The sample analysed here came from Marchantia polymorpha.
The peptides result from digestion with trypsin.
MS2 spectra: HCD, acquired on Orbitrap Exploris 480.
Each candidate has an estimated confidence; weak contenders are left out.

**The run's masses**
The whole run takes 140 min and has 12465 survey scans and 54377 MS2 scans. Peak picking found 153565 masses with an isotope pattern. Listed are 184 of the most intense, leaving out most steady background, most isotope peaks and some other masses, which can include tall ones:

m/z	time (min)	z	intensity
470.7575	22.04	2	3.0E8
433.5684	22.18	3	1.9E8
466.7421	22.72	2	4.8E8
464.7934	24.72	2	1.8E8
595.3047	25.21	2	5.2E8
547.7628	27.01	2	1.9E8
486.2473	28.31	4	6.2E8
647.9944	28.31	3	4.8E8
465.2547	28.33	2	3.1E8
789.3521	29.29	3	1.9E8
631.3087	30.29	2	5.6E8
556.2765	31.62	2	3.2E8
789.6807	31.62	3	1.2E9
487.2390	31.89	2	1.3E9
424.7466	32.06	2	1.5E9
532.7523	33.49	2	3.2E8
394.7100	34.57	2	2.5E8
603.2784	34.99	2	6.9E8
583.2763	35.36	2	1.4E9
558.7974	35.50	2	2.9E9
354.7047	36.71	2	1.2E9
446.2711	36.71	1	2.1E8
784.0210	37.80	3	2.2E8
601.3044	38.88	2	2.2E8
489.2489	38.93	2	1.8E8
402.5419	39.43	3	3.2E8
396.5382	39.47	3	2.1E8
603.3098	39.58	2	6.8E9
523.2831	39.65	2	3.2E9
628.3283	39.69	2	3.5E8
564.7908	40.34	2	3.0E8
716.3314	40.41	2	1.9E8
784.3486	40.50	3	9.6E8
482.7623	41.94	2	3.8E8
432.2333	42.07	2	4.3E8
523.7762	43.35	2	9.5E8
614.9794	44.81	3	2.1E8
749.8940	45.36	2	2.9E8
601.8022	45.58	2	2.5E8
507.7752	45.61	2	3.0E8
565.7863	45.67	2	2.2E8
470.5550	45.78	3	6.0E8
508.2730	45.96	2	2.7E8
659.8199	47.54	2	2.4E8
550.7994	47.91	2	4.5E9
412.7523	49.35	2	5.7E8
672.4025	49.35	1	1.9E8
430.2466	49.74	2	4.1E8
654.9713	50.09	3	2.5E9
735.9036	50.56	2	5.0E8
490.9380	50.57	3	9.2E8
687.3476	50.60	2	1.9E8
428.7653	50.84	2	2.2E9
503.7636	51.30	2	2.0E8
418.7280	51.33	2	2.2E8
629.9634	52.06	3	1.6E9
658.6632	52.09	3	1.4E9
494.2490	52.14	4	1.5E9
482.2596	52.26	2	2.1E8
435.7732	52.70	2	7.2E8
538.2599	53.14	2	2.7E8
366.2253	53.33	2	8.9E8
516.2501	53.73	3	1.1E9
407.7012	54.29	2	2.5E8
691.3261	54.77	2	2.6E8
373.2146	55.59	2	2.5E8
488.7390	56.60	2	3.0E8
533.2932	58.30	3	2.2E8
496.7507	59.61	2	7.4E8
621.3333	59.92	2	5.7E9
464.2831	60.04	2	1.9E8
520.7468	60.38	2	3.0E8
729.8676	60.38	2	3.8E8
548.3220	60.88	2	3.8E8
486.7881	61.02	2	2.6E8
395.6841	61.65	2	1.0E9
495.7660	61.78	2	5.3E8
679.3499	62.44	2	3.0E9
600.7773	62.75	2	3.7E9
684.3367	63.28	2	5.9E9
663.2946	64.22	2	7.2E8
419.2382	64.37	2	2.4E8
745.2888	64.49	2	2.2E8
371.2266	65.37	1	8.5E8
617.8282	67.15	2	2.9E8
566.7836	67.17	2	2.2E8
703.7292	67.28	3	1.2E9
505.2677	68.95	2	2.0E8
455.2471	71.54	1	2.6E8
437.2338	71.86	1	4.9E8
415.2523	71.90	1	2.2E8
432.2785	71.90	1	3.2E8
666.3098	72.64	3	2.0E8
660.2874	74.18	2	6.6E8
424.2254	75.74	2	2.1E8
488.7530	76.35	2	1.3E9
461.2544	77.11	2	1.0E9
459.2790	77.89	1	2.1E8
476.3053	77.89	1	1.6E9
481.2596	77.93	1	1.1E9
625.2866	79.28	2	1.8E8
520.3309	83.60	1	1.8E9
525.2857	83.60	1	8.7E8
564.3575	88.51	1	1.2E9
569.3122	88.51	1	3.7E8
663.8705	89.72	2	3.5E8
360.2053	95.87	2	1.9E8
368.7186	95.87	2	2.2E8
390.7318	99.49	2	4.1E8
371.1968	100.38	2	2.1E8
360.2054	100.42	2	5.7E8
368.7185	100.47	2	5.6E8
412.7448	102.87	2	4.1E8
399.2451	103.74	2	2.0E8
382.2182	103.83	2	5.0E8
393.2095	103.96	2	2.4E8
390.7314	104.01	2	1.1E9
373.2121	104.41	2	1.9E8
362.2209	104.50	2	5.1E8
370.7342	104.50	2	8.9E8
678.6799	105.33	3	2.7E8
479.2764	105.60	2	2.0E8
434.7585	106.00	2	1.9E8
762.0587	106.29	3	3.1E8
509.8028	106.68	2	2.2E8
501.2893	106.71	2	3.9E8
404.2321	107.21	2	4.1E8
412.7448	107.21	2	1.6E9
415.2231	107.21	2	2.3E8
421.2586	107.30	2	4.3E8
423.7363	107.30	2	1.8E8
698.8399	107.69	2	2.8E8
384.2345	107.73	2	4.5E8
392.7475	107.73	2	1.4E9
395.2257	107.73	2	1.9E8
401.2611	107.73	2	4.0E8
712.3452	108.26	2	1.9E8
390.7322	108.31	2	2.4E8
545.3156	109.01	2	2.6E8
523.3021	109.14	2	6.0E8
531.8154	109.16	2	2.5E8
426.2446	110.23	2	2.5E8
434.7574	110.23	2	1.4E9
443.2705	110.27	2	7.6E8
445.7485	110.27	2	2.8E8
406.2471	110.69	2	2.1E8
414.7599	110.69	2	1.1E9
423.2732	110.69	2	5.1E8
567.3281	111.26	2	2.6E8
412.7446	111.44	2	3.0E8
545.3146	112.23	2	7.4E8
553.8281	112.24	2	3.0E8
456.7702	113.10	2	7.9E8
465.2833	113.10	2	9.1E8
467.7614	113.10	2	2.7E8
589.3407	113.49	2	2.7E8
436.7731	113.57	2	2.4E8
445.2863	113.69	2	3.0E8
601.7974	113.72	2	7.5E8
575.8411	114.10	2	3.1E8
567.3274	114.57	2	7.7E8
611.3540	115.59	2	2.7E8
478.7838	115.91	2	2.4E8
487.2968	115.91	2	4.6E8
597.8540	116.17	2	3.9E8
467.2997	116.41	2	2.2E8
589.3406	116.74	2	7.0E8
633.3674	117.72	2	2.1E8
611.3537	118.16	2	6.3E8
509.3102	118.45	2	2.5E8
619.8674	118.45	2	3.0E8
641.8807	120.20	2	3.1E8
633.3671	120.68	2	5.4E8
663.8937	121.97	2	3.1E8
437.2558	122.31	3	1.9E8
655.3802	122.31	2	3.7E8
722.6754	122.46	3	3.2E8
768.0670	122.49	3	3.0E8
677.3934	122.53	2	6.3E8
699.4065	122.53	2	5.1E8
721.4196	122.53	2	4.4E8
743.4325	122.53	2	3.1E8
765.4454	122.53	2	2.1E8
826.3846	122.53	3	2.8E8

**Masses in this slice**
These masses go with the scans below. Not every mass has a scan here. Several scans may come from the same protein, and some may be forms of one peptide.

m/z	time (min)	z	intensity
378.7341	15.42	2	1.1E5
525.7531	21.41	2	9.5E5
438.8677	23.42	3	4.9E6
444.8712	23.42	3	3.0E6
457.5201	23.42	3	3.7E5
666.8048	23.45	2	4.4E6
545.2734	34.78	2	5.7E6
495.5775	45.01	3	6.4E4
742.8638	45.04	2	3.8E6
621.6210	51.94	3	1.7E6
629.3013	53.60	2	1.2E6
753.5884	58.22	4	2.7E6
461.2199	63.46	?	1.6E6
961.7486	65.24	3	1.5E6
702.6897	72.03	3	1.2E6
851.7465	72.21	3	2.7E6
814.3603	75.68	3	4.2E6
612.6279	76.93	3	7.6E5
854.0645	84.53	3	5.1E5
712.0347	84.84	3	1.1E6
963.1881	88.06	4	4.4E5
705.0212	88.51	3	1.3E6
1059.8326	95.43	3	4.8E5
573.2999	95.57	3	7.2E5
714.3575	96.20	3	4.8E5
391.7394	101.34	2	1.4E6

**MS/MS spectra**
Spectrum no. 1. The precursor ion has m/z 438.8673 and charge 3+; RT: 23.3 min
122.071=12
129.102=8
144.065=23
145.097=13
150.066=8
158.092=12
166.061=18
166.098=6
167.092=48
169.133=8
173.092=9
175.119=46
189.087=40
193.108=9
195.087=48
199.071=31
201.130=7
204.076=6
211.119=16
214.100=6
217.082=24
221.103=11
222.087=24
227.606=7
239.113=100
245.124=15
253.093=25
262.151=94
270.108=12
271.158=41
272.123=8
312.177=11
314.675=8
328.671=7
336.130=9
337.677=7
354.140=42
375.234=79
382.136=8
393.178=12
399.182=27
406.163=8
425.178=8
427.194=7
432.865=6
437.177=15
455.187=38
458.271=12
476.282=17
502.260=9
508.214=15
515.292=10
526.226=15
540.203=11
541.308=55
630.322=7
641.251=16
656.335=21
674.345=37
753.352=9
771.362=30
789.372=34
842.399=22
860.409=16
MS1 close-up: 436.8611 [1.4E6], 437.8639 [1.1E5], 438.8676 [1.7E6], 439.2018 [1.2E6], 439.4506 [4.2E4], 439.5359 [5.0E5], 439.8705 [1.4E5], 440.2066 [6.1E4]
Fragment assignments:
y1 +R	175.119
y2 +S	262.151
y3 +L	375.234
y4 +T	476.282
y6 +DT[-18.0106]	674.345
y6^2	337.677
y7 +D	789.372
y8 +A	860.409
b2 +TH	239.113
b3 +D	354.140
b4 +T	455.187
b5 +A	526.226
b6 +D	641.251
y1-17	158.092
y2-17	245.124
y4-18	458.271
y5-18	541.308
y5-18^2	271.158
y6-18	656.335
y6-18^2	328.671
y7-18	771.362
y8-18	842.399
b2-18	221.103
b3-18	336.130
b4-18	437.177
b5-18	508.214
a2	211.119
a4	427.194
precursor-18^3	432.865
int TA-28	145.097
int TA	173.092
int DT-28	189.087
int DT[-18.0106]	199.071
int DT	217.082
int HD	253.093
int HDTA	425.178
Interpretation: THDTADDT[-18.0106]TLSR, probability 70%; or THDTADD[-18.0106]TTLSR, probability 10%; or THDTADDTT[-18.0106]LSR, probability 10%

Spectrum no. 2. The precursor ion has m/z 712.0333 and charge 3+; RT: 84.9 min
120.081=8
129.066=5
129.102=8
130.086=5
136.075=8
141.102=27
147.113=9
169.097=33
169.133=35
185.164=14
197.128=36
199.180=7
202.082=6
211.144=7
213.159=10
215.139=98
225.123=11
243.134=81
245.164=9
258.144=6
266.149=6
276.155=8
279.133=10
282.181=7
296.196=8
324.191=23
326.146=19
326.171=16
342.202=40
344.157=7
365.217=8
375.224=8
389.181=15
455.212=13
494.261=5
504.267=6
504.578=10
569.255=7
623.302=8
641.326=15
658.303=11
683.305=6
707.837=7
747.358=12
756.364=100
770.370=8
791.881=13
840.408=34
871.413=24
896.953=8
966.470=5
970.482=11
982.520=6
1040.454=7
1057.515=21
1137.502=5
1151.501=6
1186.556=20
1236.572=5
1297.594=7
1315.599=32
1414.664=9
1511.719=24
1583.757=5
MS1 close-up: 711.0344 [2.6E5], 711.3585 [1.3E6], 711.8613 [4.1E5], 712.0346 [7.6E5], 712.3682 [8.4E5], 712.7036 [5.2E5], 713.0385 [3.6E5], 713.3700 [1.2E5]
Fragment assignments:
y1 +K	147.113
y2 +E	276.155
y3 +V	375.224
y4 +E	504.267
y5 +H	641.326
y6 +E	770.370
y7 +T	871.413
y8 +V	970.482
y9 +S	1057.515
y10 +E	1186.556
y11 +E	1315.599
y11^2	658.303
y12 +V	1414.664
y12^2	707.837
y13 +P	1511.719
y13^2	756.364
y14^2 +A	791.881
y15^2 +P	840.408
y16^2 +L	896.953
b2 +EI	243.134
b3 +V	342.202
y1-18	129.102
y1-17	130.086
y2-18	258.144
y11-18	1297.594
y13-18^2	747.358
b2-18	225.123
b3-18	324.191
a2	215.139
int PA-28	141.102
int PA	169.097
int PV-28	169.133
int IV-28	185.164
int PV	197.128
int LP	211.144
int IV	213.159
int PAP	266.149
int LPA	282.181
int PVE	326.171
int PAPV	365.217
int PVEE	455.212
int PAPVE	494.261
int PAPVEE	623.302
Interpretation: EIVLPAPVEESVTEHEVEK, probability 99%

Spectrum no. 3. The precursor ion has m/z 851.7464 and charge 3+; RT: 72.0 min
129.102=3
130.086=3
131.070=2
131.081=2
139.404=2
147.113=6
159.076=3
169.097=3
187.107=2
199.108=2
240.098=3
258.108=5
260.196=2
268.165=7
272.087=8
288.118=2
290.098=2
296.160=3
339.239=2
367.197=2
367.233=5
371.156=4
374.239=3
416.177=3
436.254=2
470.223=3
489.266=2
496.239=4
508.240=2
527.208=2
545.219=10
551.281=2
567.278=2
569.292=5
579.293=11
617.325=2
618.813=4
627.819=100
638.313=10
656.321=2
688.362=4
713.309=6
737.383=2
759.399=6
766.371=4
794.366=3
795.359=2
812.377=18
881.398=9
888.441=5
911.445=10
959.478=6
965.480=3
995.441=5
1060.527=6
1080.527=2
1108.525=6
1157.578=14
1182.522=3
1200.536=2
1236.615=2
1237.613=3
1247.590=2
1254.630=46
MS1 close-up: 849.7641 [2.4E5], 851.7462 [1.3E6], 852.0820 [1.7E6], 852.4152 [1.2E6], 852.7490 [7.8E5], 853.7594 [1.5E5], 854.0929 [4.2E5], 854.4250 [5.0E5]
Fragment assignments:
y1 +K	147.113
y2 +I	260.196
y3 +N	374.239
y4 +D	489.266
y5 +Q	617.325
y6 +A	688.362
y7 +A	759.399
y8 +E	888.441
y9 +A	959.478
y10 +T	1060.527
y11 +P	1157.578
y11^2	579.293
y12 +P	1254.630
y12^2	627.819
b2 +SA	159.076
b3 +E	288.118
b4 +Q	416.177
b5 +E	545.219
b7 +PA	713.309
b8 +V	812.377
b9 +V	911.445
b12 +SDS	1200.536
y1-18	129.102
y1-17	130.086
y12-18	1236.615
y12-17	1237.613
y12-18^2	618.813
b5-18	527.208
b8-18	794.366
b12-18	1182.522
a2	131.081
int PA	169.097
int VS	187.107
int PT	199.108
int EQ-18	240.098
int EQ	258.108
int PAV	268.165
int SDS-18	272.087
int SDS	290.098
int PPT	296.160
int PPTA	367.197
int PAVV	367.233
int PTAEA	470.223
int PPTAE	496.239
int PPTAEA	567.278
int PAVVSD	569.292
Interpretation: SAEQEPAVVSDSVPPTAEAAQDNIK, probability 99%

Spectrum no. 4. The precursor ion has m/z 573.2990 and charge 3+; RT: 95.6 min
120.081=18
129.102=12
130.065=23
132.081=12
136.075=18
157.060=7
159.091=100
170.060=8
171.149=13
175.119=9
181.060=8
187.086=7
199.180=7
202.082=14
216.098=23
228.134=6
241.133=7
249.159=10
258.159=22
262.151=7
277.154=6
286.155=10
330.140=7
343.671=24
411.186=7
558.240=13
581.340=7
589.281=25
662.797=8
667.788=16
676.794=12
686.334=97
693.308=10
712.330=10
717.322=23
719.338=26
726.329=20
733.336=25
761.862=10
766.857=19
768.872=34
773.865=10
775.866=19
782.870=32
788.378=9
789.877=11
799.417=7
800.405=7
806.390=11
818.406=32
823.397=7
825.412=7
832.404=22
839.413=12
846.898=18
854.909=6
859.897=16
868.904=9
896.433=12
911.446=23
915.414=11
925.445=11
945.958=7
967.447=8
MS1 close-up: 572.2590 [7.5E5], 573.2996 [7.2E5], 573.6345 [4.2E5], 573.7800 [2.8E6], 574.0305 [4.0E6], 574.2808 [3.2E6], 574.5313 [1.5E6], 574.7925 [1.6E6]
Fragment assignments:
y5	589.281
y6 +P	686.334
y6^2	343.671
y7 +I	799.417
b2 +YL	277.154
b6	693.308
b7 +L	806.390
y1-18	129.102
b7-18	788.378
a2	249.159
int PPSE	411.186
Y immonium	136.075
Interpretation: YLTADELLIPPSEEK, probability 90%

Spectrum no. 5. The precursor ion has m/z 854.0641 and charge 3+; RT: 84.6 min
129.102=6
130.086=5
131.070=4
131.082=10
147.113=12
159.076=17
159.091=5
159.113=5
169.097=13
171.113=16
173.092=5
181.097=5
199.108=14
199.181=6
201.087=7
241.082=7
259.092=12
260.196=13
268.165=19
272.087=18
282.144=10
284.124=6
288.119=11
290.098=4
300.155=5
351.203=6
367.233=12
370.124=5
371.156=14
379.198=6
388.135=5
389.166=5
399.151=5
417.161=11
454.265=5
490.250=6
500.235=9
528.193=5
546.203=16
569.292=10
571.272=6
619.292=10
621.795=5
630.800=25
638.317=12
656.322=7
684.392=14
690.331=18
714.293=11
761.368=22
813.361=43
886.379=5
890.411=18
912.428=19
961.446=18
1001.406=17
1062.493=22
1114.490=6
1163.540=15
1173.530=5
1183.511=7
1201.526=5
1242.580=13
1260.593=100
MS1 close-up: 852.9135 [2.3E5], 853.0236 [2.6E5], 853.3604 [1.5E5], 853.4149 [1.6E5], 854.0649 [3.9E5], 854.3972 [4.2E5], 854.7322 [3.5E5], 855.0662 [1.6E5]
Fragment assignments:
y1 +K	147.113
y2 +I	260.196
y4 +DD	490.250
y5 +E	619.292
y6 +A	690.331
y7 +A	761.368
y8 +E	890.411
y9 +A	961.446
y10 +T	1062.493
y11 +T	1163.540
y12 +P	1260.593
y12^2	630.800
b2 +SA	159.076
b3 +E	288.119
b4 +E	417.161
b5 +E	546.203
b7 +PA	714.293
b8 +V	813.361
b9 +V	912.428
b11 +SD	1114.490
b12 +S	1201.526
y1-18	129.102
y1-17	130.086
y12-18	1242.580
y12-18^2	621.795
b4-18	399.151
b5-18	528.193
b12-18	1183.511
a2	131.082
a4	389.166
a12	1173.530
int PA	169.097
int AV	171.113
int TA	173.092
int PT-18	181.097
int PT	199.108
int AE	201.087
int EE-18	241.082
int EE	259.092
int PAV	268.165
int SDS-18	272.087
int PTT-18	282.144
int SDS	290.098
int PTT	300.155
int PAVV	367.233
int EEE-18	370.124
int EEE	388.135
int PAVVS	454.265
int PTTAE	500.235
int PAVVSD	569.292
int PTTAEA	571.272
Interpretation: SAEEEPAVVSDSVPTTAEAAEDDIK, probability 99%

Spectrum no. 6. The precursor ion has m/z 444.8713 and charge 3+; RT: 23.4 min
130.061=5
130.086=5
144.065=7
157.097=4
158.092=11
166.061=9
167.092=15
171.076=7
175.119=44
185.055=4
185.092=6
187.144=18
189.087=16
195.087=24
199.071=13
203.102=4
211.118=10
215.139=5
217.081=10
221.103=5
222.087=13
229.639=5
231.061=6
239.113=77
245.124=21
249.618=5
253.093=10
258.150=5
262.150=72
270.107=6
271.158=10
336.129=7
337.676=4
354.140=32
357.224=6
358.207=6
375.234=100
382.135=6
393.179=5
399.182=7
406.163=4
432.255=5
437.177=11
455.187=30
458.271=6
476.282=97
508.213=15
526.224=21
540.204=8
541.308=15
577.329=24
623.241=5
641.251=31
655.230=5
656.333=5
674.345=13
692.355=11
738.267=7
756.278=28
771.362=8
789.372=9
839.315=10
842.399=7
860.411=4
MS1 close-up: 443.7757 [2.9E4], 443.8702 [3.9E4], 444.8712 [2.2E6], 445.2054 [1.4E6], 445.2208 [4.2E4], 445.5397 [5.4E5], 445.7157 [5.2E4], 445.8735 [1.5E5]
Fragment assignments:
y1 +R	175.119
y2 +S	262.150
y3 +L	375.234
y4 +T	476.282
y5 +T	577.329
y6 +D	692.355
b2 +TH	239.113
b3 +D	354.140
b4 +T	455.187
b5 +A	526.224
b6 +D	641.251
b7 +D	756.278
y1-17	158.092
y2-17	245.124
y3-18	357.224
y3-17	358.207
y4-18	458.271
y4-18^2	229.639
y6-18	674.345
y6-18^2	337.676
y7-18	789.372
y8-18	860.411
b2-18	221.103
b3-18	336.129
b4-18	437.177
b5-18	508.213
b6-18	623.241
b7-18	738.267
b8-18	839.315
a2	211.118
int TT-18	185.092
int TL-28	187.144
int DT-28	189.087
int DT-18	199.071
int TT	203.102
int TL	215.139
int DT	217.081
int DD	231.061
int HD	253.093
Interpretation: THDTADDTTLSR, probability 99%

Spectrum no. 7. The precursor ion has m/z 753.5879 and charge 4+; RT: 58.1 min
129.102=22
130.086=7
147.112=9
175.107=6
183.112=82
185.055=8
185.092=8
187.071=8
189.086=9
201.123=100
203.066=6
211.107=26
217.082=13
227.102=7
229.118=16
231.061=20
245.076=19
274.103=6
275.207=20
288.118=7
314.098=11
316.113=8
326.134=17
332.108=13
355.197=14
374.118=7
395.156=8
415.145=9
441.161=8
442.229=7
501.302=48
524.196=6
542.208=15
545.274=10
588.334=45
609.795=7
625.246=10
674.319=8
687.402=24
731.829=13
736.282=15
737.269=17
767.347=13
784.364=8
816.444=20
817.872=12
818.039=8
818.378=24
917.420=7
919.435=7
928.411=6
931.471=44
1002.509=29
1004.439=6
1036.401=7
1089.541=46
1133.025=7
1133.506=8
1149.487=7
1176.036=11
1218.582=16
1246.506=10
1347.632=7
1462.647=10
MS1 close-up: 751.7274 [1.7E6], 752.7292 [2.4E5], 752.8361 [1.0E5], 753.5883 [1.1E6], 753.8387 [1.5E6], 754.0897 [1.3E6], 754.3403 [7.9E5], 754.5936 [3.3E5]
Fragment assignments:
y1 +K	147.112
y2 +K	275.207
y4 +PE	501.302
y5 +S	588.334
y6 +V	687.402
y7 +E	816.444
y8 +D	931.471
y9 +A	1002.509
y10 +S	1089.541
y10^2	545.274
y11 +E	1218.582
y11^2	609.795
y12 +E	1347.632
y12^2	674.319
y13 +D	1462.647
y13^2	731.829
y14^2 +A	767.347
y15^2 +T	817.872
y22^2	1176.036
y22^3	784.364
y23^3 +T	818.039
y26^3 +DDT	928.411
b2 +EV	229.118
b11	1149.487
y1-18	129.102
y1-17	130.086
b2-18	211.107
b3-18	326.134
b4-18	441.161
b5-18	542.208
b12-18	1246.506
a2	201.123
int SP	185.092
int AD	187.071
int TS	189.086
int DD-28	203.066
int DT	217.082
int PE	227.102
int DD	231.061
int DE	245.076
int SAD	274.103
int TAD	288.118
int DDT-18	314.098
int ADE	316.113
int DDT	332.108
int PEK	355.197
int DEE	374.118
int SPEK	442.229
Interpretation: EVDDTTSSADKDLTADEESADEVSPEKK, probability 99%

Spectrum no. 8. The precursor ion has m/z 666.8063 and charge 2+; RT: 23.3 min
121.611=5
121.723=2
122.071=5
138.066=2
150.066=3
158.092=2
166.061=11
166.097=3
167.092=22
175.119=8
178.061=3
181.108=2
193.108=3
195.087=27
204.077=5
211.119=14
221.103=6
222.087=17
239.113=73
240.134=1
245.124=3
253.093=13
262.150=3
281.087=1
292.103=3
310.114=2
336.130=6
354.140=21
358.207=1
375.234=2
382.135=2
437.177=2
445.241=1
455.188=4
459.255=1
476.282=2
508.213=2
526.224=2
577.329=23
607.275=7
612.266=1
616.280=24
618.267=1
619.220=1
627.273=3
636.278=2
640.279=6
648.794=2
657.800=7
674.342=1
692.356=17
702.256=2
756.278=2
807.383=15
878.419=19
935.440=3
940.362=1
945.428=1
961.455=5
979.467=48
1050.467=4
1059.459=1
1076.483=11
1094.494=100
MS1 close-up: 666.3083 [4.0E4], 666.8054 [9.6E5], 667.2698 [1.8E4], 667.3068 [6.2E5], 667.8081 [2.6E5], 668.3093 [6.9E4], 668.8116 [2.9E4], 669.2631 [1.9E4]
Same neutral mass as scan 6, at another charge and at about the same time. Shared peaks include that scan's b5, b7, y1, y2, y3, y4, y5 and y6.
Fragment assignments:
y1 +R	175.119
y2 +S	262.150
y3 +L	375.234
y4 +T	476.282
y5 +T	577.329
y6 +D	692.356
y7 +D	807.383
y8 +A	878.419
y9 +T	979.467
y10 +D	1094.494
y11^2 +H	616.280
b2 +TH	239.113
b3 +D	354.140
b4 +T	455.188
b5 +A	526.224
b7 +DD	756.278
y1-17	158.092
y2-17	245.124
y3-17	358.207
y4-17	459.255
y6-18	674.342
y9-18	961.455
y10-18	1076.483
y11-18^2	607.275
b2-18	221.103
b3-18	336.130
b4-18	437.177
b5-18	508.213
b9-18	940.362
a2	211.119
precursor-18^2	657.800
int HD	253.093
Interpretation: THDTADDTTLSR, probability 99%

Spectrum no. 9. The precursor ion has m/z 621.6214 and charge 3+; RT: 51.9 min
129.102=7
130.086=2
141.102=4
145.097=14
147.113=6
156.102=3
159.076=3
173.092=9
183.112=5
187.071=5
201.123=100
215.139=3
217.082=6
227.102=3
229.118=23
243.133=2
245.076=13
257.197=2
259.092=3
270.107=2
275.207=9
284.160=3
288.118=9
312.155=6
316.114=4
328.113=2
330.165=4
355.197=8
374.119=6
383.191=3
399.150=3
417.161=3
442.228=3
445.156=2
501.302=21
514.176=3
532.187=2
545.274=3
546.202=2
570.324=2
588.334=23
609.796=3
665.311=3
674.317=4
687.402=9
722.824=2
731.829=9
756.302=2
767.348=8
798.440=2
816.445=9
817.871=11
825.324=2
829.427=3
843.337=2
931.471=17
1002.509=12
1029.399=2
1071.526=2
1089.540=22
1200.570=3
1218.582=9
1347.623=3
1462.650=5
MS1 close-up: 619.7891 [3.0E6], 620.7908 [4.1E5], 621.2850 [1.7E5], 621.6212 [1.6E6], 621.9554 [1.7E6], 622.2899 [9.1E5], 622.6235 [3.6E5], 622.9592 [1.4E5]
Compared with scan 7, this peptide measures about 1148.48 Da lighter. Recurring here: scan 7's y11, y11^2, y12, y12^2, y13, y13^2, y14^2 and y15^2.
Fragment assignments:
y1 +K	147.113
y2 +K	275.207
y4 +PE	501.302
y5 +S	588.334
y6 +V	687.402
y7 +E	816.445
y8 +D	931.471
y9 +A	1002.509
y10 +S	1089.540
y10^2	545.274
y11 +E	1218.582
y11^2	609.796
y12 +E	1347.623
y12^2	674.317
y13 +D	1462.650
y13^2	731.829
y14^2 +A	767.348
y15^2 +T	817.871
b2 +DL	229.118
b3 +T	330.165
y1-18	129.102
y1-17	130.086
y2-18	257.197
y5-18	570.324
y7-18	798.440
y10-18	1071.526
y11-18	1200.570
y12-18^2	665.311
y13-18^2	722.824
b3-18	312.155
b4-18	383.191
b7-18	756.302
b8-18	843.337
b10-18	1029.399
a2	201.123
int TA-28	145.097
int SA	159.076
int TA	173.092
int AD	187.071
int LT	215.139
int ES	217.082
int PE	227.102
int DE	245.076
int EE	259.092
int TAD-18	270.107
int VSP	284.160
int TAD	288.118
int ADE	316.114
int PEK	355.197
int DEE	374.119
int TADE	417.161
int SPEK	442.228
int ADEE	445.156
Interpretation: DLTADEESADEVSPEKK, probability 99%

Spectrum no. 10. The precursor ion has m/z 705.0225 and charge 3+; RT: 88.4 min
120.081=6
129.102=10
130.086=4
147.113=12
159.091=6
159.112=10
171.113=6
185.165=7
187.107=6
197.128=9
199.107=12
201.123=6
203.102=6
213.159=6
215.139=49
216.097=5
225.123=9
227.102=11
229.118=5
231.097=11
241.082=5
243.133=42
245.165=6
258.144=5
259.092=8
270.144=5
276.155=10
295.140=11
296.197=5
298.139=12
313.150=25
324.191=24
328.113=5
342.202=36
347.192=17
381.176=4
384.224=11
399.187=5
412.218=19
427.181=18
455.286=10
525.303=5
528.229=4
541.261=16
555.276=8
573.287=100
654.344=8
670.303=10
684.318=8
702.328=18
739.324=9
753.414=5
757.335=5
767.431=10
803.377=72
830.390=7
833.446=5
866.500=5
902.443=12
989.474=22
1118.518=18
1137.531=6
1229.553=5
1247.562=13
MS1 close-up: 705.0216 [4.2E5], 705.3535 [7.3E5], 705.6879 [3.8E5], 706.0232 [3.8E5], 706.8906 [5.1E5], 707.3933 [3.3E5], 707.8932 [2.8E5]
Fragment assignments:
y1 +K	147.113
y2 +E	276.155
y3 +A	347.192
y5 +PE	573.287
y6 +E	702.328
y7 +T	803.377
y8 +V	902.443
y9 +S	989.474
y10 +E	1118.518
y11 +E	1247.562
b2 +EI	243.133
b3 +V	342.202
b4 +L	455.286
b7 +PTN	767.431
b8 +V	866.500
y1-18	129.102
y1-17	130.086
y2-18	258.144
y5-18	555.276
y6-18	684.318
y11-18	1229.553
b2-18	225.123
b3-18	324.191
a2	215.139
int SV-28	159.112
int PT-28	171.113
int IV-28	185.165
int SV	187.107
int PT	199.107
int VT	201.123
int TE-28	203.102
int IV	213.159
int TN	216.097
int EP	227.102
int VE	229.118
int TE	231.097
int EE-18	241.082
int EE	259.092
int PTN-18	295.140
int PEA	298.139
int PTN	313.150
int PTNV	412.218
int EPEA	427.181
int PTNVE	541.261
int PTNVEE	670.303
Interpretation: EIVLPTNVEESVTEPEAEK, probability 99%

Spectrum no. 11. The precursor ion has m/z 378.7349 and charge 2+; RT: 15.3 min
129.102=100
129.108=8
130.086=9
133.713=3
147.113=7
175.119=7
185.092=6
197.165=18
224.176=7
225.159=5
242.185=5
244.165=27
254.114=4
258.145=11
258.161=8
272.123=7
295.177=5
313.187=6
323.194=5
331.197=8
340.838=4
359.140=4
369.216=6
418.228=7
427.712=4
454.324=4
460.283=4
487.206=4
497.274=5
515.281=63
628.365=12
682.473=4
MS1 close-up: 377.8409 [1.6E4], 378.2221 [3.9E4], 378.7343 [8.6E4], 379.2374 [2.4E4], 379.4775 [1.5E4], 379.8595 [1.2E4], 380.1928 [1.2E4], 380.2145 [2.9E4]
Fragment assignments:
y1 +K	147.113
y2 +P	244.165
y3 +S	331.197
y4 +S	418.228
y5 +P	515.281
y5^2	258.145
y6 +L	628.365
b2 +KL	242.185
y1-18	129.102
y1-17	130.086
y3-18	313.187
y5-18	497.274
b2-18	224.176
b2-17	225.159
int PS	185.092
int PSS-18	254.114
int PSS	272.123
Interpretation: KLPSSPK, probability 99%

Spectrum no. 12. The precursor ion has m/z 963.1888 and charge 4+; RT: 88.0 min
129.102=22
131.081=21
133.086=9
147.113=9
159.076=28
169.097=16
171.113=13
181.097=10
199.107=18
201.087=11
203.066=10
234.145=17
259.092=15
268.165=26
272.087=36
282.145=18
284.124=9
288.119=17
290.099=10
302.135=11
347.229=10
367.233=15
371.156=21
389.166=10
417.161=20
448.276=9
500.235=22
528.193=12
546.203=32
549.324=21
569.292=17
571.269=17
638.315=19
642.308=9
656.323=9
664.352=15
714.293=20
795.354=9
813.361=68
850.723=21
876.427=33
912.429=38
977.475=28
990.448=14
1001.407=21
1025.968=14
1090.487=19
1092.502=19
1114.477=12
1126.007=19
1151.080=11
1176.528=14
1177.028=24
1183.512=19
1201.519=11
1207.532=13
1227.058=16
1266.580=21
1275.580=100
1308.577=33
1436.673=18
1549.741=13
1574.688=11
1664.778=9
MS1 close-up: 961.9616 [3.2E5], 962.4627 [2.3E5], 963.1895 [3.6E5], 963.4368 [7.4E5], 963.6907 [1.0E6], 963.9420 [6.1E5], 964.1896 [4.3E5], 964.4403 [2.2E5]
Compared with scan 5, the neutral mass is about 1289.56 Da heavier. Shared peaks include that scan's b3, b4, b5, b7, b8, b9, b12 and y1. Moved by the same mass, divided by the ion's charge: scan 5's y12^2 to 1275.580 (y24^2 here).
Fragment assignments:
y1 +K	147.113
y2 +S	234.145
y3 +L	347.229
y4 +T	448.276
y5 +T	549.324
y6 +D	664.352
y8 +PD	876.427
y9 +T	977.475
y10 +D	1092.502
y11 +D	1207.532
y12 +T	1308.577
y13 +K	1436.673
y15 +DI	1664.778
y18^2 +AED	990.448
y19^2 +A	1025.968
y20^2 +E	1090.487
y21^2 +A	1126.007
y22^2 +T	1176.528
y23^2 +T	1227.058
y24^2 +P	1275.580
y24^3	850.723
b2 +SA	159.076
b3 +E	288.119
b4 +E	417.161
b5 +E	546.203
b7 +PA	714.293
b8 +V	813.361
b9 +V	912.429
b12 +SDS	1201.519
y1-18	129.102
y24-18^2	1266.580
b5-18	528.193
b8-18	795.354
b12-18	1183.512
a2	131.081
a4	389.166
int PA	169.097
int AV	171.113
int PT-18	181.097
int PT	199.107
int AE	201.087
int SD	203.066
int EE	259.092
int PAV	268.165
int SDS-18	272.087
int VSD-18	284.124
int SDS	290.099
int VSD	302.135
int PAVV	367.233
int PTTAE	500.235
int PAVVSD	569.292
int PTTAEA	571.269
y22^2+i	1177.028
Interpretation: SAEEEPAVVSDSVPTTAEAAEDDIKTDDTPDDTTLSK, probability 99%

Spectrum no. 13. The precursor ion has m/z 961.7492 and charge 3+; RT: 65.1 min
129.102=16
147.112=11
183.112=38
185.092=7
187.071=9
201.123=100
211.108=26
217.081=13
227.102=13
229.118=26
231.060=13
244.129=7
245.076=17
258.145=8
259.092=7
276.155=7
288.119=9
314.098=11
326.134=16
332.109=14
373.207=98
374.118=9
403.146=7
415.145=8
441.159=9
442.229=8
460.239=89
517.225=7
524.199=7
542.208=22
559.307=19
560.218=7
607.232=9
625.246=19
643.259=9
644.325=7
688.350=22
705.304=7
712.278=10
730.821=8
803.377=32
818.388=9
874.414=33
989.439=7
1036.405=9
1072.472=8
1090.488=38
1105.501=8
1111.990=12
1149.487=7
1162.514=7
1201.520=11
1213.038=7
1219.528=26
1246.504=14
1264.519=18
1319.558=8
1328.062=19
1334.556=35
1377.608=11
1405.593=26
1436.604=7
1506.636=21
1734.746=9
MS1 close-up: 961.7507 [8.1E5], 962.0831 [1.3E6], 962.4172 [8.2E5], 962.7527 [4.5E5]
Relative to scan 7, this peptide measures about 128.10 Da lighter. The peaks in common include scan 7's b2, b11 and y1. Shifted by that mass: scan 7's y4 to 373.207 (y3 here), y5 to 460.239 (y4 here), y6 to 559.307 (y5 here), y7 to 688.350 (y6 here), y8 to 803.377 (y7 here).
Fragment assignments:
y1 +K	147.112
y2 +E	276.155
y3 +P	373.207
y4 +S	460.239
y5 +V	559.307
y6 +E	688.350
y7 +D	803.377
y8 +A	874.414
y10 +ES	1090.488
y11 +E	1219.528
y12 +D	1334.556
y13 +A	1405.593
y14 +T	1506.636
y16 +DL	1734.746
y18^2 +DK	989.439
y21^2 +SSA	1111.990
y22^2 +T	1162.514
y23^2 +T	1213.038
y25^2 +DD	1328.062
b2 +EV	229.118
b5 +DDT	560.218
b11	1149.487
b12 +D	1264.519
b13 +L	1377.608
y1-18	129.102
y2-18	258.145
y4-18	442.229
y10-18	1072.472
y11-18	1201.520
y25-17^2	1319.558
b2-18	211.108
b3-18	326.134
b4-18	441.159
b5-18	542.208
b6-18	643.259
b12-18	1246.504
b14-18^2	730.821
a2	201.123
int SP	185.092
int AD	187.071
int DT	217.081
int PE	227.102
int DD	231.060
int DK	244.129
int DE	245.076
int EE	259.092
int TAD	288.119
int DDT-18	314.098
int DDT	332.109
int DEE	374.118
int ESAD	403.146
Interpretation: EVDDTTSSADKDLTADEESADEVSPEK, probability 99%

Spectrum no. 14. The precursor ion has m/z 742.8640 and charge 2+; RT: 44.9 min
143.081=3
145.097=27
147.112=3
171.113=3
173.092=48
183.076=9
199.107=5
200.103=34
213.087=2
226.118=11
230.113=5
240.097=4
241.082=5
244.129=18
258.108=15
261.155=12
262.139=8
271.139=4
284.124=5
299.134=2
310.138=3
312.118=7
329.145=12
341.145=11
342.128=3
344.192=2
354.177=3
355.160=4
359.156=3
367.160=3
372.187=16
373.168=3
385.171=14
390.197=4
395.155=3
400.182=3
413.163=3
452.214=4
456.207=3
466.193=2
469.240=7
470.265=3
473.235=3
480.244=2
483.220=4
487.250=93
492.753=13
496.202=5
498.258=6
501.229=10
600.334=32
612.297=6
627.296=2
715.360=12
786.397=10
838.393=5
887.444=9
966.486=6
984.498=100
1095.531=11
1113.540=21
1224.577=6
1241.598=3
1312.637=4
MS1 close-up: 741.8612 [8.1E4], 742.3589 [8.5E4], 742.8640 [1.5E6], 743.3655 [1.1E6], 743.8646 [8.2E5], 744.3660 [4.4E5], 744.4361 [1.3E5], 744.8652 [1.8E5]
Fragment assignments:
y1 +K	147.112
y2 +D	262.139
y3 +Q	390.197
y4 +P	487.250
y5 +L	600.334
y6 +D	715.360
y7 +A	786.397
y8 +T	887.444
y9 +P	984.498
y9^2	492.753
y10 +E	1113.540
y11 +Q	1241.598
y12 +A	1312.637
b2 +TA	173.092
b3 +A	244.129
b4 +Q	372.187
b5 +E	501.229
b11	1095.531
y3-17	373.168
y4-18	469.240
y9-18	966.486
y11-17	1224.577
y11-18^2	612.297
b3-18	226.118
b4-18	354.177
b4-17	355.160
b5-18	483.220
a2	145.097
a4	344.192
a5	473.235
int AA	143.081
int PT-28	171.113
int PT	199.107
int AQ	200.103
int QE-28	230.113
int QE-18	240.097
int QE	258.108
int AAQ	271.139
int AQE	329.145
int PQD	341.145
int PTAD	385.171
int AAQE	400.182
int QEPT	456.207
int PTADL	498.258
Interpretation: TAAQEPTADLPQDK, probability 99%

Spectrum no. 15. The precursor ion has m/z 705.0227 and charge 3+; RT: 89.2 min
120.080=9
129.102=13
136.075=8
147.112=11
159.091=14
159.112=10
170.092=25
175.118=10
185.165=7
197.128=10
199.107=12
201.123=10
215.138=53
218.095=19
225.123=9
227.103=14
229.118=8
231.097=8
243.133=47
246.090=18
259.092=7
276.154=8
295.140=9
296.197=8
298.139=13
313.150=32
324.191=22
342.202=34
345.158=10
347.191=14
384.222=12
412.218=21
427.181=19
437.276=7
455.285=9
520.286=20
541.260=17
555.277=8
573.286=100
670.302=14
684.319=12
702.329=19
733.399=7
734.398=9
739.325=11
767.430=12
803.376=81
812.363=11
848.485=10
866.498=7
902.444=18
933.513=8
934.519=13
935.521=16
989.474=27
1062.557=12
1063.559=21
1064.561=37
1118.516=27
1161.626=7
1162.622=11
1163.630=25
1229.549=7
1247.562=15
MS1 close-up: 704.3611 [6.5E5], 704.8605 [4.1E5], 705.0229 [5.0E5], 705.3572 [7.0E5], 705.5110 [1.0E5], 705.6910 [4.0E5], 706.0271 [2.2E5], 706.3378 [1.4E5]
Same precursor as scan 10. The peaks in common include that scan's y3, y5, y6, y7, y8, y9, y10 and y11.
Fragment assignments:
y1 +K	147.112
y2 +E	276.154
y3 +A	347.191
y5 +PE	573.286
y6 +E	702.329
y7 +T	803.376
y8 +V	902.444
y9 +S	989.474
y10 +E	1118.516
y11 +E	1247.562
b2 +EI	243.133
b3 +V	342.202
b4 +L	455.285
b7 +PTN	767.430
b8 +V	866.498
y1-18	129.102
y5-18	555.277
y6-18	684.319
y11-18	1229.549
b2-18	225.123
b3-18	324.191
b4-18	437.276
b8-18	848.485
a2	215.138
int PT	199.107
int VT	201.123
int EP	227.103
int VE	229.118
int TE	231.097
int EE	259.092
int PTN-18	295.140
int PEA	298.139
int PTN	313.150
int PTNV	412.218
int EPEA	427.181
int PTNVE	541.260
int PTNVEE	670.302
Interpretation: EIVLPTNVEESVTEPEAEK, probability 99%
Probable co-eluting peptide: NMVESLNVPTFR (2+, m/z 703.86): y1 175.118, b2 246.090, b3 345.158, y4 520.286, y6 733.399, y8 933.513, y9 1062.557, y10 1161.626

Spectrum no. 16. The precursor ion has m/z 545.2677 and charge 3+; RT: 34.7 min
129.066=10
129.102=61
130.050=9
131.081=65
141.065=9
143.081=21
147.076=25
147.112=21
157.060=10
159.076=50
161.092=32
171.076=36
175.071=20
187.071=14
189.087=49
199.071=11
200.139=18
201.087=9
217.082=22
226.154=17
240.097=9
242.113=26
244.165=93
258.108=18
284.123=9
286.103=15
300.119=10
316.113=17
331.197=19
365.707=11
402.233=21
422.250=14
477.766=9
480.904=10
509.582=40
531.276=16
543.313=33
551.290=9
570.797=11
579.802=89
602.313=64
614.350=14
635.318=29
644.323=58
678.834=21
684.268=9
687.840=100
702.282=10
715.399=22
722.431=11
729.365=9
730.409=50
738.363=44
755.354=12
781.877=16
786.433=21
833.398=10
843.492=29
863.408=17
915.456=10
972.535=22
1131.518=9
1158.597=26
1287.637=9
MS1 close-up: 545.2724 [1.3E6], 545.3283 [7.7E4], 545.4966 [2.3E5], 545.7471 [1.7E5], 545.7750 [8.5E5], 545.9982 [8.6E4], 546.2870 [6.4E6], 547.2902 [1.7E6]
Fragment assignments:
y1 +K	147.112
y2 +P	244.165
y3 +S	331.197
y4 +A	402.233
y5 +E	531.276
y6 +A	602.313
y7 +K	730.409
y7^2	365.707
y8 +I	843.492
y8^2	422.250
y9 +E	972.535
y10^2 +E	551.290
y11 +G	1158.597
y11^2	579.802
y12 +E	1287.637
y12^2	644.323
y13^2 +S	687.840
y14^2 +T	738.363
y15^2 +S	781.877
b2 +AS	159.076
y1-18	129.102
y2-18	226.154
y9-18^2	477.766
y11-18^2	570.797
y12-18^2	635.318
y13-18^2	678.834
y14-18^2	729.365
b2-18	141.065
b3-18	242.113
a2	131.081
int ST-28	161.092
int ST-18	171.076
int EG	187.071
int ST	189.087
int SE-18	199.071
int KA	200.139
int AE	201.087
int SE	217.082
int EGE	316.113
Interpretation: ASTSEGEEIKAEASPK, probability 99%
Probable co-eluting peptide: SSEATAPDALK (2+, m/z 545.27): b2 175.071, y5 543.313, y6 614.350, y7 715.399, y8 786.433

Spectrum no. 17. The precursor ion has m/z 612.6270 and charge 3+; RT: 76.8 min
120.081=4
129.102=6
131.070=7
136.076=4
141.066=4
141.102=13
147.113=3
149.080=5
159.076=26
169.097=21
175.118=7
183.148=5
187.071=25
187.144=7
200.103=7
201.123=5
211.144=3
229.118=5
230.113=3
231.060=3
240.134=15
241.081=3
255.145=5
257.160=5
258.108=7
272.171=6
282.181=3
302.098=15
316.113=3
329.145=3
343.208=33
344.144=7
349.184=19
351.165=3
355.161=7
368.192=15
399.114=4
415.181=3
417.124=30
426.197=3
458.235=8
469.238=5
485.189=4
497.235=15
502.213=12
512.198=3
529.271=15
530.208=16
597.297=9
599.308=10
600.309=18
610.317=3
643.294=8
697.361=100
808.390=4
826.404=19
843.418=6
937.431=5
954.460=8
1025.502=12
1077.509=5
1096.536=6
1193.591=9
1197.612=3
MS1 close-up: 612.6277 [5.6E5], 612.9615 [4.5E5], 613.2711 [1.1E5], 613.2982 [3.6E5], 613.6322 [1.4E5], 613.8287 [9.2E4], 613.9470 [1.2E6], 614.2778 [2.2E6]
Fragment assignments:
y1 +R	175.118
y2 +P	272.171
y3 +A	343.208
y4 +D	458.235
y5 +A	529.271
y6 +A	600.309
y7 +P	697.361
y7^2	349.184
y8 +E	826.404
y9 +Q	954.460
y10 +A	1025.502
y11 +A	1096.536
y12 +P	1193.591
y12^2	597.297
b2 +DA	187.071
b3 +D	302.098
b4 +D	417.124
b5 +I	530.208
b6 +L	643.294
y2-17	255.145
y8-18	808.390
y9-17	937.431
b4-18	399.114
b5-18	512.198
a2	159.076
a5	502.213
int PA-28	141.102
int PA	169.097
int LP-28	183.148
int AQ	200.103
int DI-28	201.123
int LP	211.144
int DI	229.118
int QE-28	230.113
int DD	231.060
int PAA	240.134
int QE	258.108
int LPA	282.181
int AQE	329.145
int DDI	344.144
int QEP	355.161
int PAAQ	368.192
int ADDI	415.181
int AQEP	426.197
int PAAQE	497.235
Interpretation: DADDILPAAQEPAADAPR, probability 99%

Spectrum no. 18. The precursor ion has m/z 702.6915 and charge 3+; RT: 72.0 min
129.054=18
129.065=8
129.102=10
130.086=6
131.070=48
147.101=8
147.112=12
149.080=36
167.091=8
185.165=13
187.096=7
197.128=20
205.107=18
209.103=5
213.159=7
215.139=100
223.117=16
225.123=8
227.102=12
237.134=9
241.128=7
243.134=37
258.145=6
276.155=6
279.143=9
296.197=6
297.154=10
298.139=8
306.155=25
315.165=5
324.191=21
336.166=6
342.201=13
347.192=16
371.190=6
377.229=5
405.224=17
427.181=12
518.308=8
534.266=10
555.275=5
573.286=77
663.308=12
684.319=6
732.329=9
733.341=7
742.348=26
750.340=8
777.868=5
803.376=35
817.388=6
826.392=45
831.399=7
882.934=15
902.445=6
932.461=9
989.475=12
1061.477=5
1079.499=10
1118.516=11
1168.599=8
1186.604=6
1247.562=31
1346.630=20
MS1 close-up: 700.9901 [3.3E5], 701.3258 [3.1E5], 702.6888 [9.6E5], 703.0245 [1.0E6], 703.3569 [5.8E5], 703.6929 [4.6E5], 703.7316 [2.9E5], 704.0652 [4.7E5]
Fragment assignments:
y1 +K	147.112
y2 +E	276.155
y3 +A	347.192
y5 +PE	573.286
y7 +TE	803.376
y8 +V	902.445
y9 +S	989.475
y10 +E	1118.516
y11 +E	1247.562
y12 +V	1346.630
y13^2 +H	742.348
y14^2 +A	777.868
y15^2 +P	826.392
y16^2 +L	882.934
y17^2 +V	932.461
b2 +EI	243.134
b3 +V	342.201
y1-18	129.102
y1-17	130.086
y2-18	258.145
y5-18	555.275
y6-18	684.319
y13-18^2	733.341
y15-18^2	817.388
b2-18	225.123
b3-18	324.191
b11-18	1186.604
a2	215.139
int IV-28	185.165
int AH	209.103
int IV	213.159
int EP	227.102
int HV	237.134
int PEA	298.139
int PAH	306.155
int PAHV	405.224
int EPEA	427.181
int PAHVE	534.266
int PAHVEE	663.308
Interpretation: EIVLPAHVEESVTEPEAEK, probability 99%

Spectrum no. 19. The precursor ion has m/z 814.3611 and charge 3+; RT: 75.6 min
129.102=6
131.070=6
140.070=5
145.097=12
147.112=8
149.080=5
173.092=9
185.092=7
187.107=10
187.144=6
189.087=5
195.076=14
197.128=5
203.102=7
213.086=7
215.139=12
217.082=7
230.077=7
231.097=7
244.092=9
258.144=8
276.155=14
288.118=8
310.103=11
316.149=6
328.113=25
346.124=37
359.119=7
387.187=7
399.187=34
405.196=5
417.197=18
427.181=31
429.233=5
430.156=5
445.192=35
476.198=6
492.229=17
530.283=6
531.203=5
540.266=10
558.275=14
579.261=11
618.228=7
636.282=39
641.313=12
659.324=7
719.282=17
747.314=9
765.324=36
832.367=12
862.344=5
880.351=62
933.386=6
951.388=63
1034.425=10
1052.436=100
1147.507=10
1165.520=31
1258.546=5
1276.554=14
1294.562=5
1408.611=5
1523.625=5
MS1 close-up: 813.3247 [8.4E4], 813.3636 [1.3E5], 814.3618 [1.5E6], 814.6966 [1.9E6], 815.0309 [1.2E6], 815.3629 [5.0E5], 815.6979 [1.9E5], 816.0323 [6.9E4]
Fragment assignments:
y1 +K	147.112
y2 +E	276.155
y3 +E	405.196
y3^2	203.102
y4 +S	492.229
y5 +S	579.261
y6 +G	636.282
y7 +E	765.324
y8 +D	880.351
y9 +A	951.388
y9^2	476.198
y10 +T	1052.436
y11 +L	1165.520
y12 +E	1294.562
y13 +N	1408.611
y14 +D	1523.625
b2 +ET	231.097
b3 +D	346.124
b4 +V	445.192
b5 +I	558.275
b6 +T	659.324
b11	1147.507
b12 +E	1276.554
y1-18	129.102
y2-18	258.144
y3-18	387.187
y7-18	747.314
y8-18	862.344
y10-18	1034.425
b2-18	213.086
b3-18	328.113
b4-18	427.181
b5-18	540.266
b6-18	641.313
b12-18	1258.546
a4	417.197
a5	530.283
int TA-28	145.097
int TA	173.092
int IT-28	187.144
int TS	189.087
int IT-18	197.128
int IT	215.139
int TD	217.082
int DN	230.077
int NE	244.092
int TAD	288.118
int TDV	316.149
int DNE	359.119
int TDVI	429.233
int ADNE	430.156
Interpretation: ETDVITSTADNELTADEGSSEEK, probability 99%

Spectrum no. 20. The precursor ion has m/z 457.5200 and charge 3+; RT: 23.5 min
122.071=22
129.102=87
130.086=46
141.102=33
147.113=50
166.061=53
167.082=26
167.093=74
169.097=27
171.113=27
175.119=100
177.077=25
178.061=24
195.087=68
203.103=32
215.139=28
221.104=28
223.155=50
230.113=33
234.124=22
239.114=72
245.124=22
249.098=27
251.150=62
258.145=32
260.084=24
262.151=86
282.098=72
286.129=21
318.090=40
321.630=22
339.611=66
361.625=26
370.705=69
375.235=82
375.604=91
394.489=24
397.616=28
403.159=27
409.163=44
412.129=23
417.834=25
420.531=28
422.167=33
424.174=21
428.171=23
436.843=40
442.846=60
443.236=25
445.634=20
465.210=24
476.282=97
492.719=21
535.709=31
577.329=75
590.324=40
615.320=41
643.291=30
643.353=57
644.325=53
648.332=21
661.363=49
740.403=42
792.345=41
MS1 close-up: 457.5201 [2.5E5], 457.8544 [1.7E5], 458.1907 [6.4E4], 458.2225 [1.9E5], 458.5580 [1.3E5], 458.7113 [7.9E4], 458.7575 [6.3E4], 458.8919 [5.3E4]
Against scan 8, this peptide measures about 37.94 Da heavier. Shared peaks include that scan's b2, y1, y2, y3, y4 and y5.
Fragment assignments:
y1 +R	175.119
y2 +S	262.151
y3 +L	375.235
y4 +T	476.282
y5 +T	577.329
b2 +TH	239.114
b7^2	397.616
y2-17	245.124
b2-18	221.104
Interpretation: THDTADDTTLSR with a calcium ion in place of two protons (+37.947 Da) (unlocalised), probability 90%

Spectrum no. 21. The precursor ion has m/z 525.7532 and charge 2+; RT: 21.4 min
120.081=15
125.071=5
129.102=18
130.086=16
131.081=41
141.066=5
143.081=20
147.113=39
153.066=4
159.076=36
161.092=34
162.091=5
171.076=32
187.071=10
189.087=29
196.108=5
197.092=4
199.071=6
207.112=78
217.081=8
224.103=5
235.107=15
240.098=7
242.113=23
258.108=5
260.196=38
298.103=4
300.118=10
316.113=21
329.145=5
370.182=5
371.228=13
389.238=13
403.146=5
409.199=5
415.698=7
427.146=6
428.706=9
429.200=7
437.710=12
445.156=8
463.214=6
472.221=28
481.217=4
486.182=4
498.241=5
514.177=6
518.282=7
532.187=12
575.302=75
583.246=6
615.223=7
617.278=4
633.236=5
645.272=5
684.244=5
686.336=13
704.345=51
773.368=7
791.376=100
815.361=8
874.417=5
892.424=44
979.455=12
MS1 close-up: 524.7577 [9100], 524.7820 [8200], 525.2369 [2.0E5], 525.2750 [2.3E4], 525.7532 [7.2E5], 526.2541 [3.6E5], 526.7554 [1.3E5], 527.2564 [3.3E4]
Compared with scan 16, the neutral mass is about 583.29 Da lighter. The peaks in common include that scan's b2 and y1. Shifted by that mass: scan 16's y8 to 260.196 (y2 here), y9 to 389.238 (y3 here), y11 to 575.302 (y5 here), y12 to 704.345 (y6 here).
Fragment assignments:
y1 +K	147.113
y2 +I	260.196
y3 +E	389.238
y4 +E	518.282
y5 +G	575.302
y6 +E	704.345
y7 +S	791.376
y8 +T	892.424
y9 +S	979.455
b2 +AS	159.076
y1-18	129.102
y1-17	130.086
y3-18	371.228
y6-18	686.336
y7-18	773.368
y8-18	874.417
y8-18^2	437.710
b2-18	141.066
b3-18	242.113
b4-18	329.145
a2	131.081
int ST-28	161.092
int ST-18	171.076
int EG	187.071
int ST	189.087
int SE-18	199.071
int SE	217.081
int EGE-18	298.103
int EGE	316.113
int SEGE	403.146
int GEEI	429.200
int EGEE	445.156
Interpretation: ASTSEGEEIK, probability 90%

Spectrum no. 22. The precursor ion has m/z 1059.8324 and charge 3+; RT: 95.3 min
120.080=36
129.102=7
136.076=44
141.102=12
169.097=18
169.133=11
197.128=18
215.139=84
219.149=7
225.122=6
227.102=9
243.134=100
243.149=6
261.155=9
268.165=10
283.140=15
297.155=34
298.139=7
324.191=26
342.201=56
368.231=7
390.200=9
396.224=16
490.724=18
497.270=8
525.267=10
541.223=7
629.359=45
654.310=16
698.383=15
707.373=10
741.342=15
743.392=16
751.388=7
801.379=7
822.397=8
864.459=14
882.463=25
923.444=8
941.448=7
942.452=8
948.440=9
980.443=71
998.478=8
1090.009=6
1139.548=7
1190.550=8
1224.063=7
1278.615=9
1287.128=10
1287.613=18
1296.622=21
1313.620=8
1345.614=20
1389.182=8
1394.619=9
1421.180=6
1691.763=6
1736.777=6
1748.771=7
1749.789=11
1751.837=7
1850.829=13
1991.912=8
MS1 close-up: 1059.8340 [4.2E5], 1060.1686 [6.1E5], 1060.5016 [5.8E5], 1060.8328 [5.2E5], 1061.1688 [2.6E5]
Fragment assignments:
y5	629.359
y8 +PSS[+79.9663]	980.443
y8^2	490.724
y12	1394.619
y15 +PEA	1691.763
y16 +G	1748.771
b2 +EI	243.134
b3 +V	342.201
y1-18	129.102
y6-98	698.383
y8-98	882.463
y10-18	1190.550
y17-98	1751.837
b2-18	225.122
b3-18	324.191
a2	215.139
int PA-28	141.102
int PA	169.097
int VP-28	169.133
int VP	197.128
int PE	227.102
int PAQ	297.155
int PEA	298.139
int PAQV	396.224
int PAQVE	525.267
int PAQVEE	654.310
F immonium	120.080
y16+i	1749.789
Interpretation: EIVFPAQVEESVTGPEAADEVPSS[+79.9663]PKQEK, probability 85%

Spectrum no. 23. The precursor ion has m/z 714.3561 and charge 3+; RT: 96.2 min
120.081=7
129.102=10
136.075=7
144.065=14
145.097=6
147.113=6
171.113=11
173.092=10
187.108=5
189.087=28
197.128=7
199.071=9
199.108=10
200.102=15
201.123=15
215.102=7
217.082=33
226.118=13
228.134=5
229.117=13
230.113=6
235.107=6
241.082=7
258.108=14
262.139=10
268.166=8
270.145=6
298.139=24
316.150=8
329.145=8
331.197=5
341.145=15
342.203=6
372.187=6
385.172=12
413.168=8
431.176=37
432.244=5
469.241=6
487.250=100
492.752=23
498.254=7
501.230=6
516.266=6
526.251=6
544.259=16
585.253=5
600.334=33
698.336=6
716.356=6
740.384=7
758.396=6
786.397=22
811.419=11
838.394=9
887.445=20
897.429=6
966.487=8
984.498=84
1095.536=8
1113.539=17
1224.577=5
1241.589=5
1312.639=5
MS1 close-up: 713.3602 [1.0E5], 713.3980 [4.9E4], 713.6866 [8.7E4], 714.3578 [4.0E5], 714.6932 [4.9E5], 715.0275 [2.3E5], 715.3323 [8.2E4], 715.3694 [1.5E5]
Relative to scan 14, this peptide measures about 656.33 Da heavier. Recurring here: scan 14's y5, y7, y8, y9, y9^2, y10, y11 and y12.
Fragment assignments:
y1 +K	147.113
y2 +D	262.139
y4 +PQ	487.250
y5 +L	600.334
y7 +AD	786.397
y8 +T	887.445
y9 +P	984.498
y9^2	492.752
y10 +E	1113.539
y11 +Q	1241.589
y12 +A	1312.639
b2 +DT	217.082
b3 +V	316.150
b4 +D	431.176
b5 +I	544.259
b7 +LT	758.396
y1-18	129.102
y3-18	372.187
y4-18	469.241
y6-17	698.336
y9-18	966.487
y10-18	1095.536
y11-17	1224.577
b2-18	199.071
b3-18	298.139
b4-18	413.168
b5-18	526.251
b7-18	740.384
b8-18	811.419
a2	189.087
a5	516.266
int TA-28	145.097
int PT-28	171.113
int TA	173.092
int VD-28	187.108
int PT	199.108
int AQ	200.102
int TV	201.123
int VD	215.102
int PQ	226.118
int DI	229.117
int QE-28	230.113
int QE	258.108
int PTA	270.145
int AQE	329.145
int PQD	341.145
int DIL	342.203
int PTAD	385.172
int PTADL	498.254
Interpretation: DTVDILTAAQEPTADLPQDK, probability 99%

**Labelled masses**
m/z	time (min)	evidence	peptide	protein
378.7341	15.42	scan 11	KLPSSPK	Uncharacterized protein (A0A2R6WKH0)
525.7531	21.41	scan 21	ASTSEGEEIK	Uncharacterized protein (A0A2R6WKH0)
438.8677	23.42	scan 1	THDTADDT[-18.0106]TLSR (site uncertain)	Uncharacterized protein (A0A2R6WKH0)
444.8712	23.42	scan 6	THDTADDTTLSR	Uncharacterized protein (A0A2R6WKH0)
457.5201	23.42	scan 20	THDTADDTTLSR, carrying a calcium ion in place of two protons (+37.947 Da) at an undetermined site	Uncharacterized protein (A0A2R6WKH0)
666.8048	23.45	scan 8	THDTADDTTLSR	Uncharacterized protein (A0A2R6WKH0)
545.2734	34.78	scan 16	ASTSEGEEIKAEASPK	Uncharacterized protein (A0A2R6WKH0)
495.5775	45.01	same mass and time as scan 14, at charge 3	TAAQEPTADLPQDK	Uncharacterized protein (A0A2R6WKH0)
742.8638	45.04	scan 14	TAAQEPTADLPQDK	Uncharacterized protein (A0A2R6WKH0)
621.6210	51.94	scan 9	DLTADEESADEVSPEKK	Uncharacterized protein (A0A2R6WKH0)
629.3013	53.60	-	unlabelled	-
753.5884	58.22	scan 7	EVDDTTSSADKDLTADEESADEVSPEKK	Uncharacterized protein (A0A2R6WKH0)
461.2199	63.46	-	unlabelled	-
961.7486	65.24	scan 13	EVDDTTSSADKDLTADEESADEVSPEK	Uncharacterized protein (A0A2R6WKH0)
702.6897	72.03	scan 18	EIVLPAHVEESVTEPEAEK	Uncharacterized protein (A0A2R6WKH0)
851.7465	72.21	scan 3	SAEQEPAVVSDSVPPTAEAAQDNIK	Uncharacterized protein (A0A2R6WKH0)
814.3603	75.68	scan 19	ETDVITSTADNELTADEGSSEEK	Uncharacterized protein (A0A2R6WKH0)
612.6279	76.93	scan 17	DADDILPAAQEPAADAPR	Uncharacterized protein (A0A2R6WKH0)
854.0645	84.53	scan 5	SAEEEPAVVSDSVPTTAEAAEDDIK	Uncharacterized protein (A0A2R6WKH0)
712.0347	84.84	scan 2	EIVLPAPVEESVTEHEVEK	Uncharacterized protein (A0A2R6WKH0)
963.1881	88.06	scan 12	SAEEEPAVVSDSVPTTAEAAEDDIKTDDTPDDTTLSK	Uncharacterized protein (A0A2R6WKH0)
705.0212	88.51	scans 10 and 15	EIVLPTNVEESVTEPEAEK	Uncharacterized protein (A0A2R6WKH0)
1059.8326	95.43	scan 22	EIVFPAQVEESVTGPEAADEVPSS[+79.9663]PKQEK	Uncharacterized protein (A0A2R6WKH0)
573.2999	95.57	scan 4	YLTADELLIPPSEEK	Uncharacterized protein (A0A2R6WKH0)
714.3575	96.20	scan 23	DTVDILTAAQEPTADLPQDK	Uncharacterized protein (A0A2R6WKH0)
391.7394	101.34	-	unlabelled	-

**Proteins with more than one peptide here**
- Scans 1, 2, 3, 4, 5, 6, 7, 8, 9, 10, 11, 12, 13, 14, 15, 16, 17, 18, 19, 20, 21, 22 and 23: 19 peptides of Uncharacterized protein (MARPO_0081s0068, A0A2R6WKH0). These scans cover residues 3513-3538, 3601-3623, 3674-3693, 3702-3757, 3838-3852, 3903-3920, 3968-3996, 4040-4083 and 4162-4217 of its 9934 residues.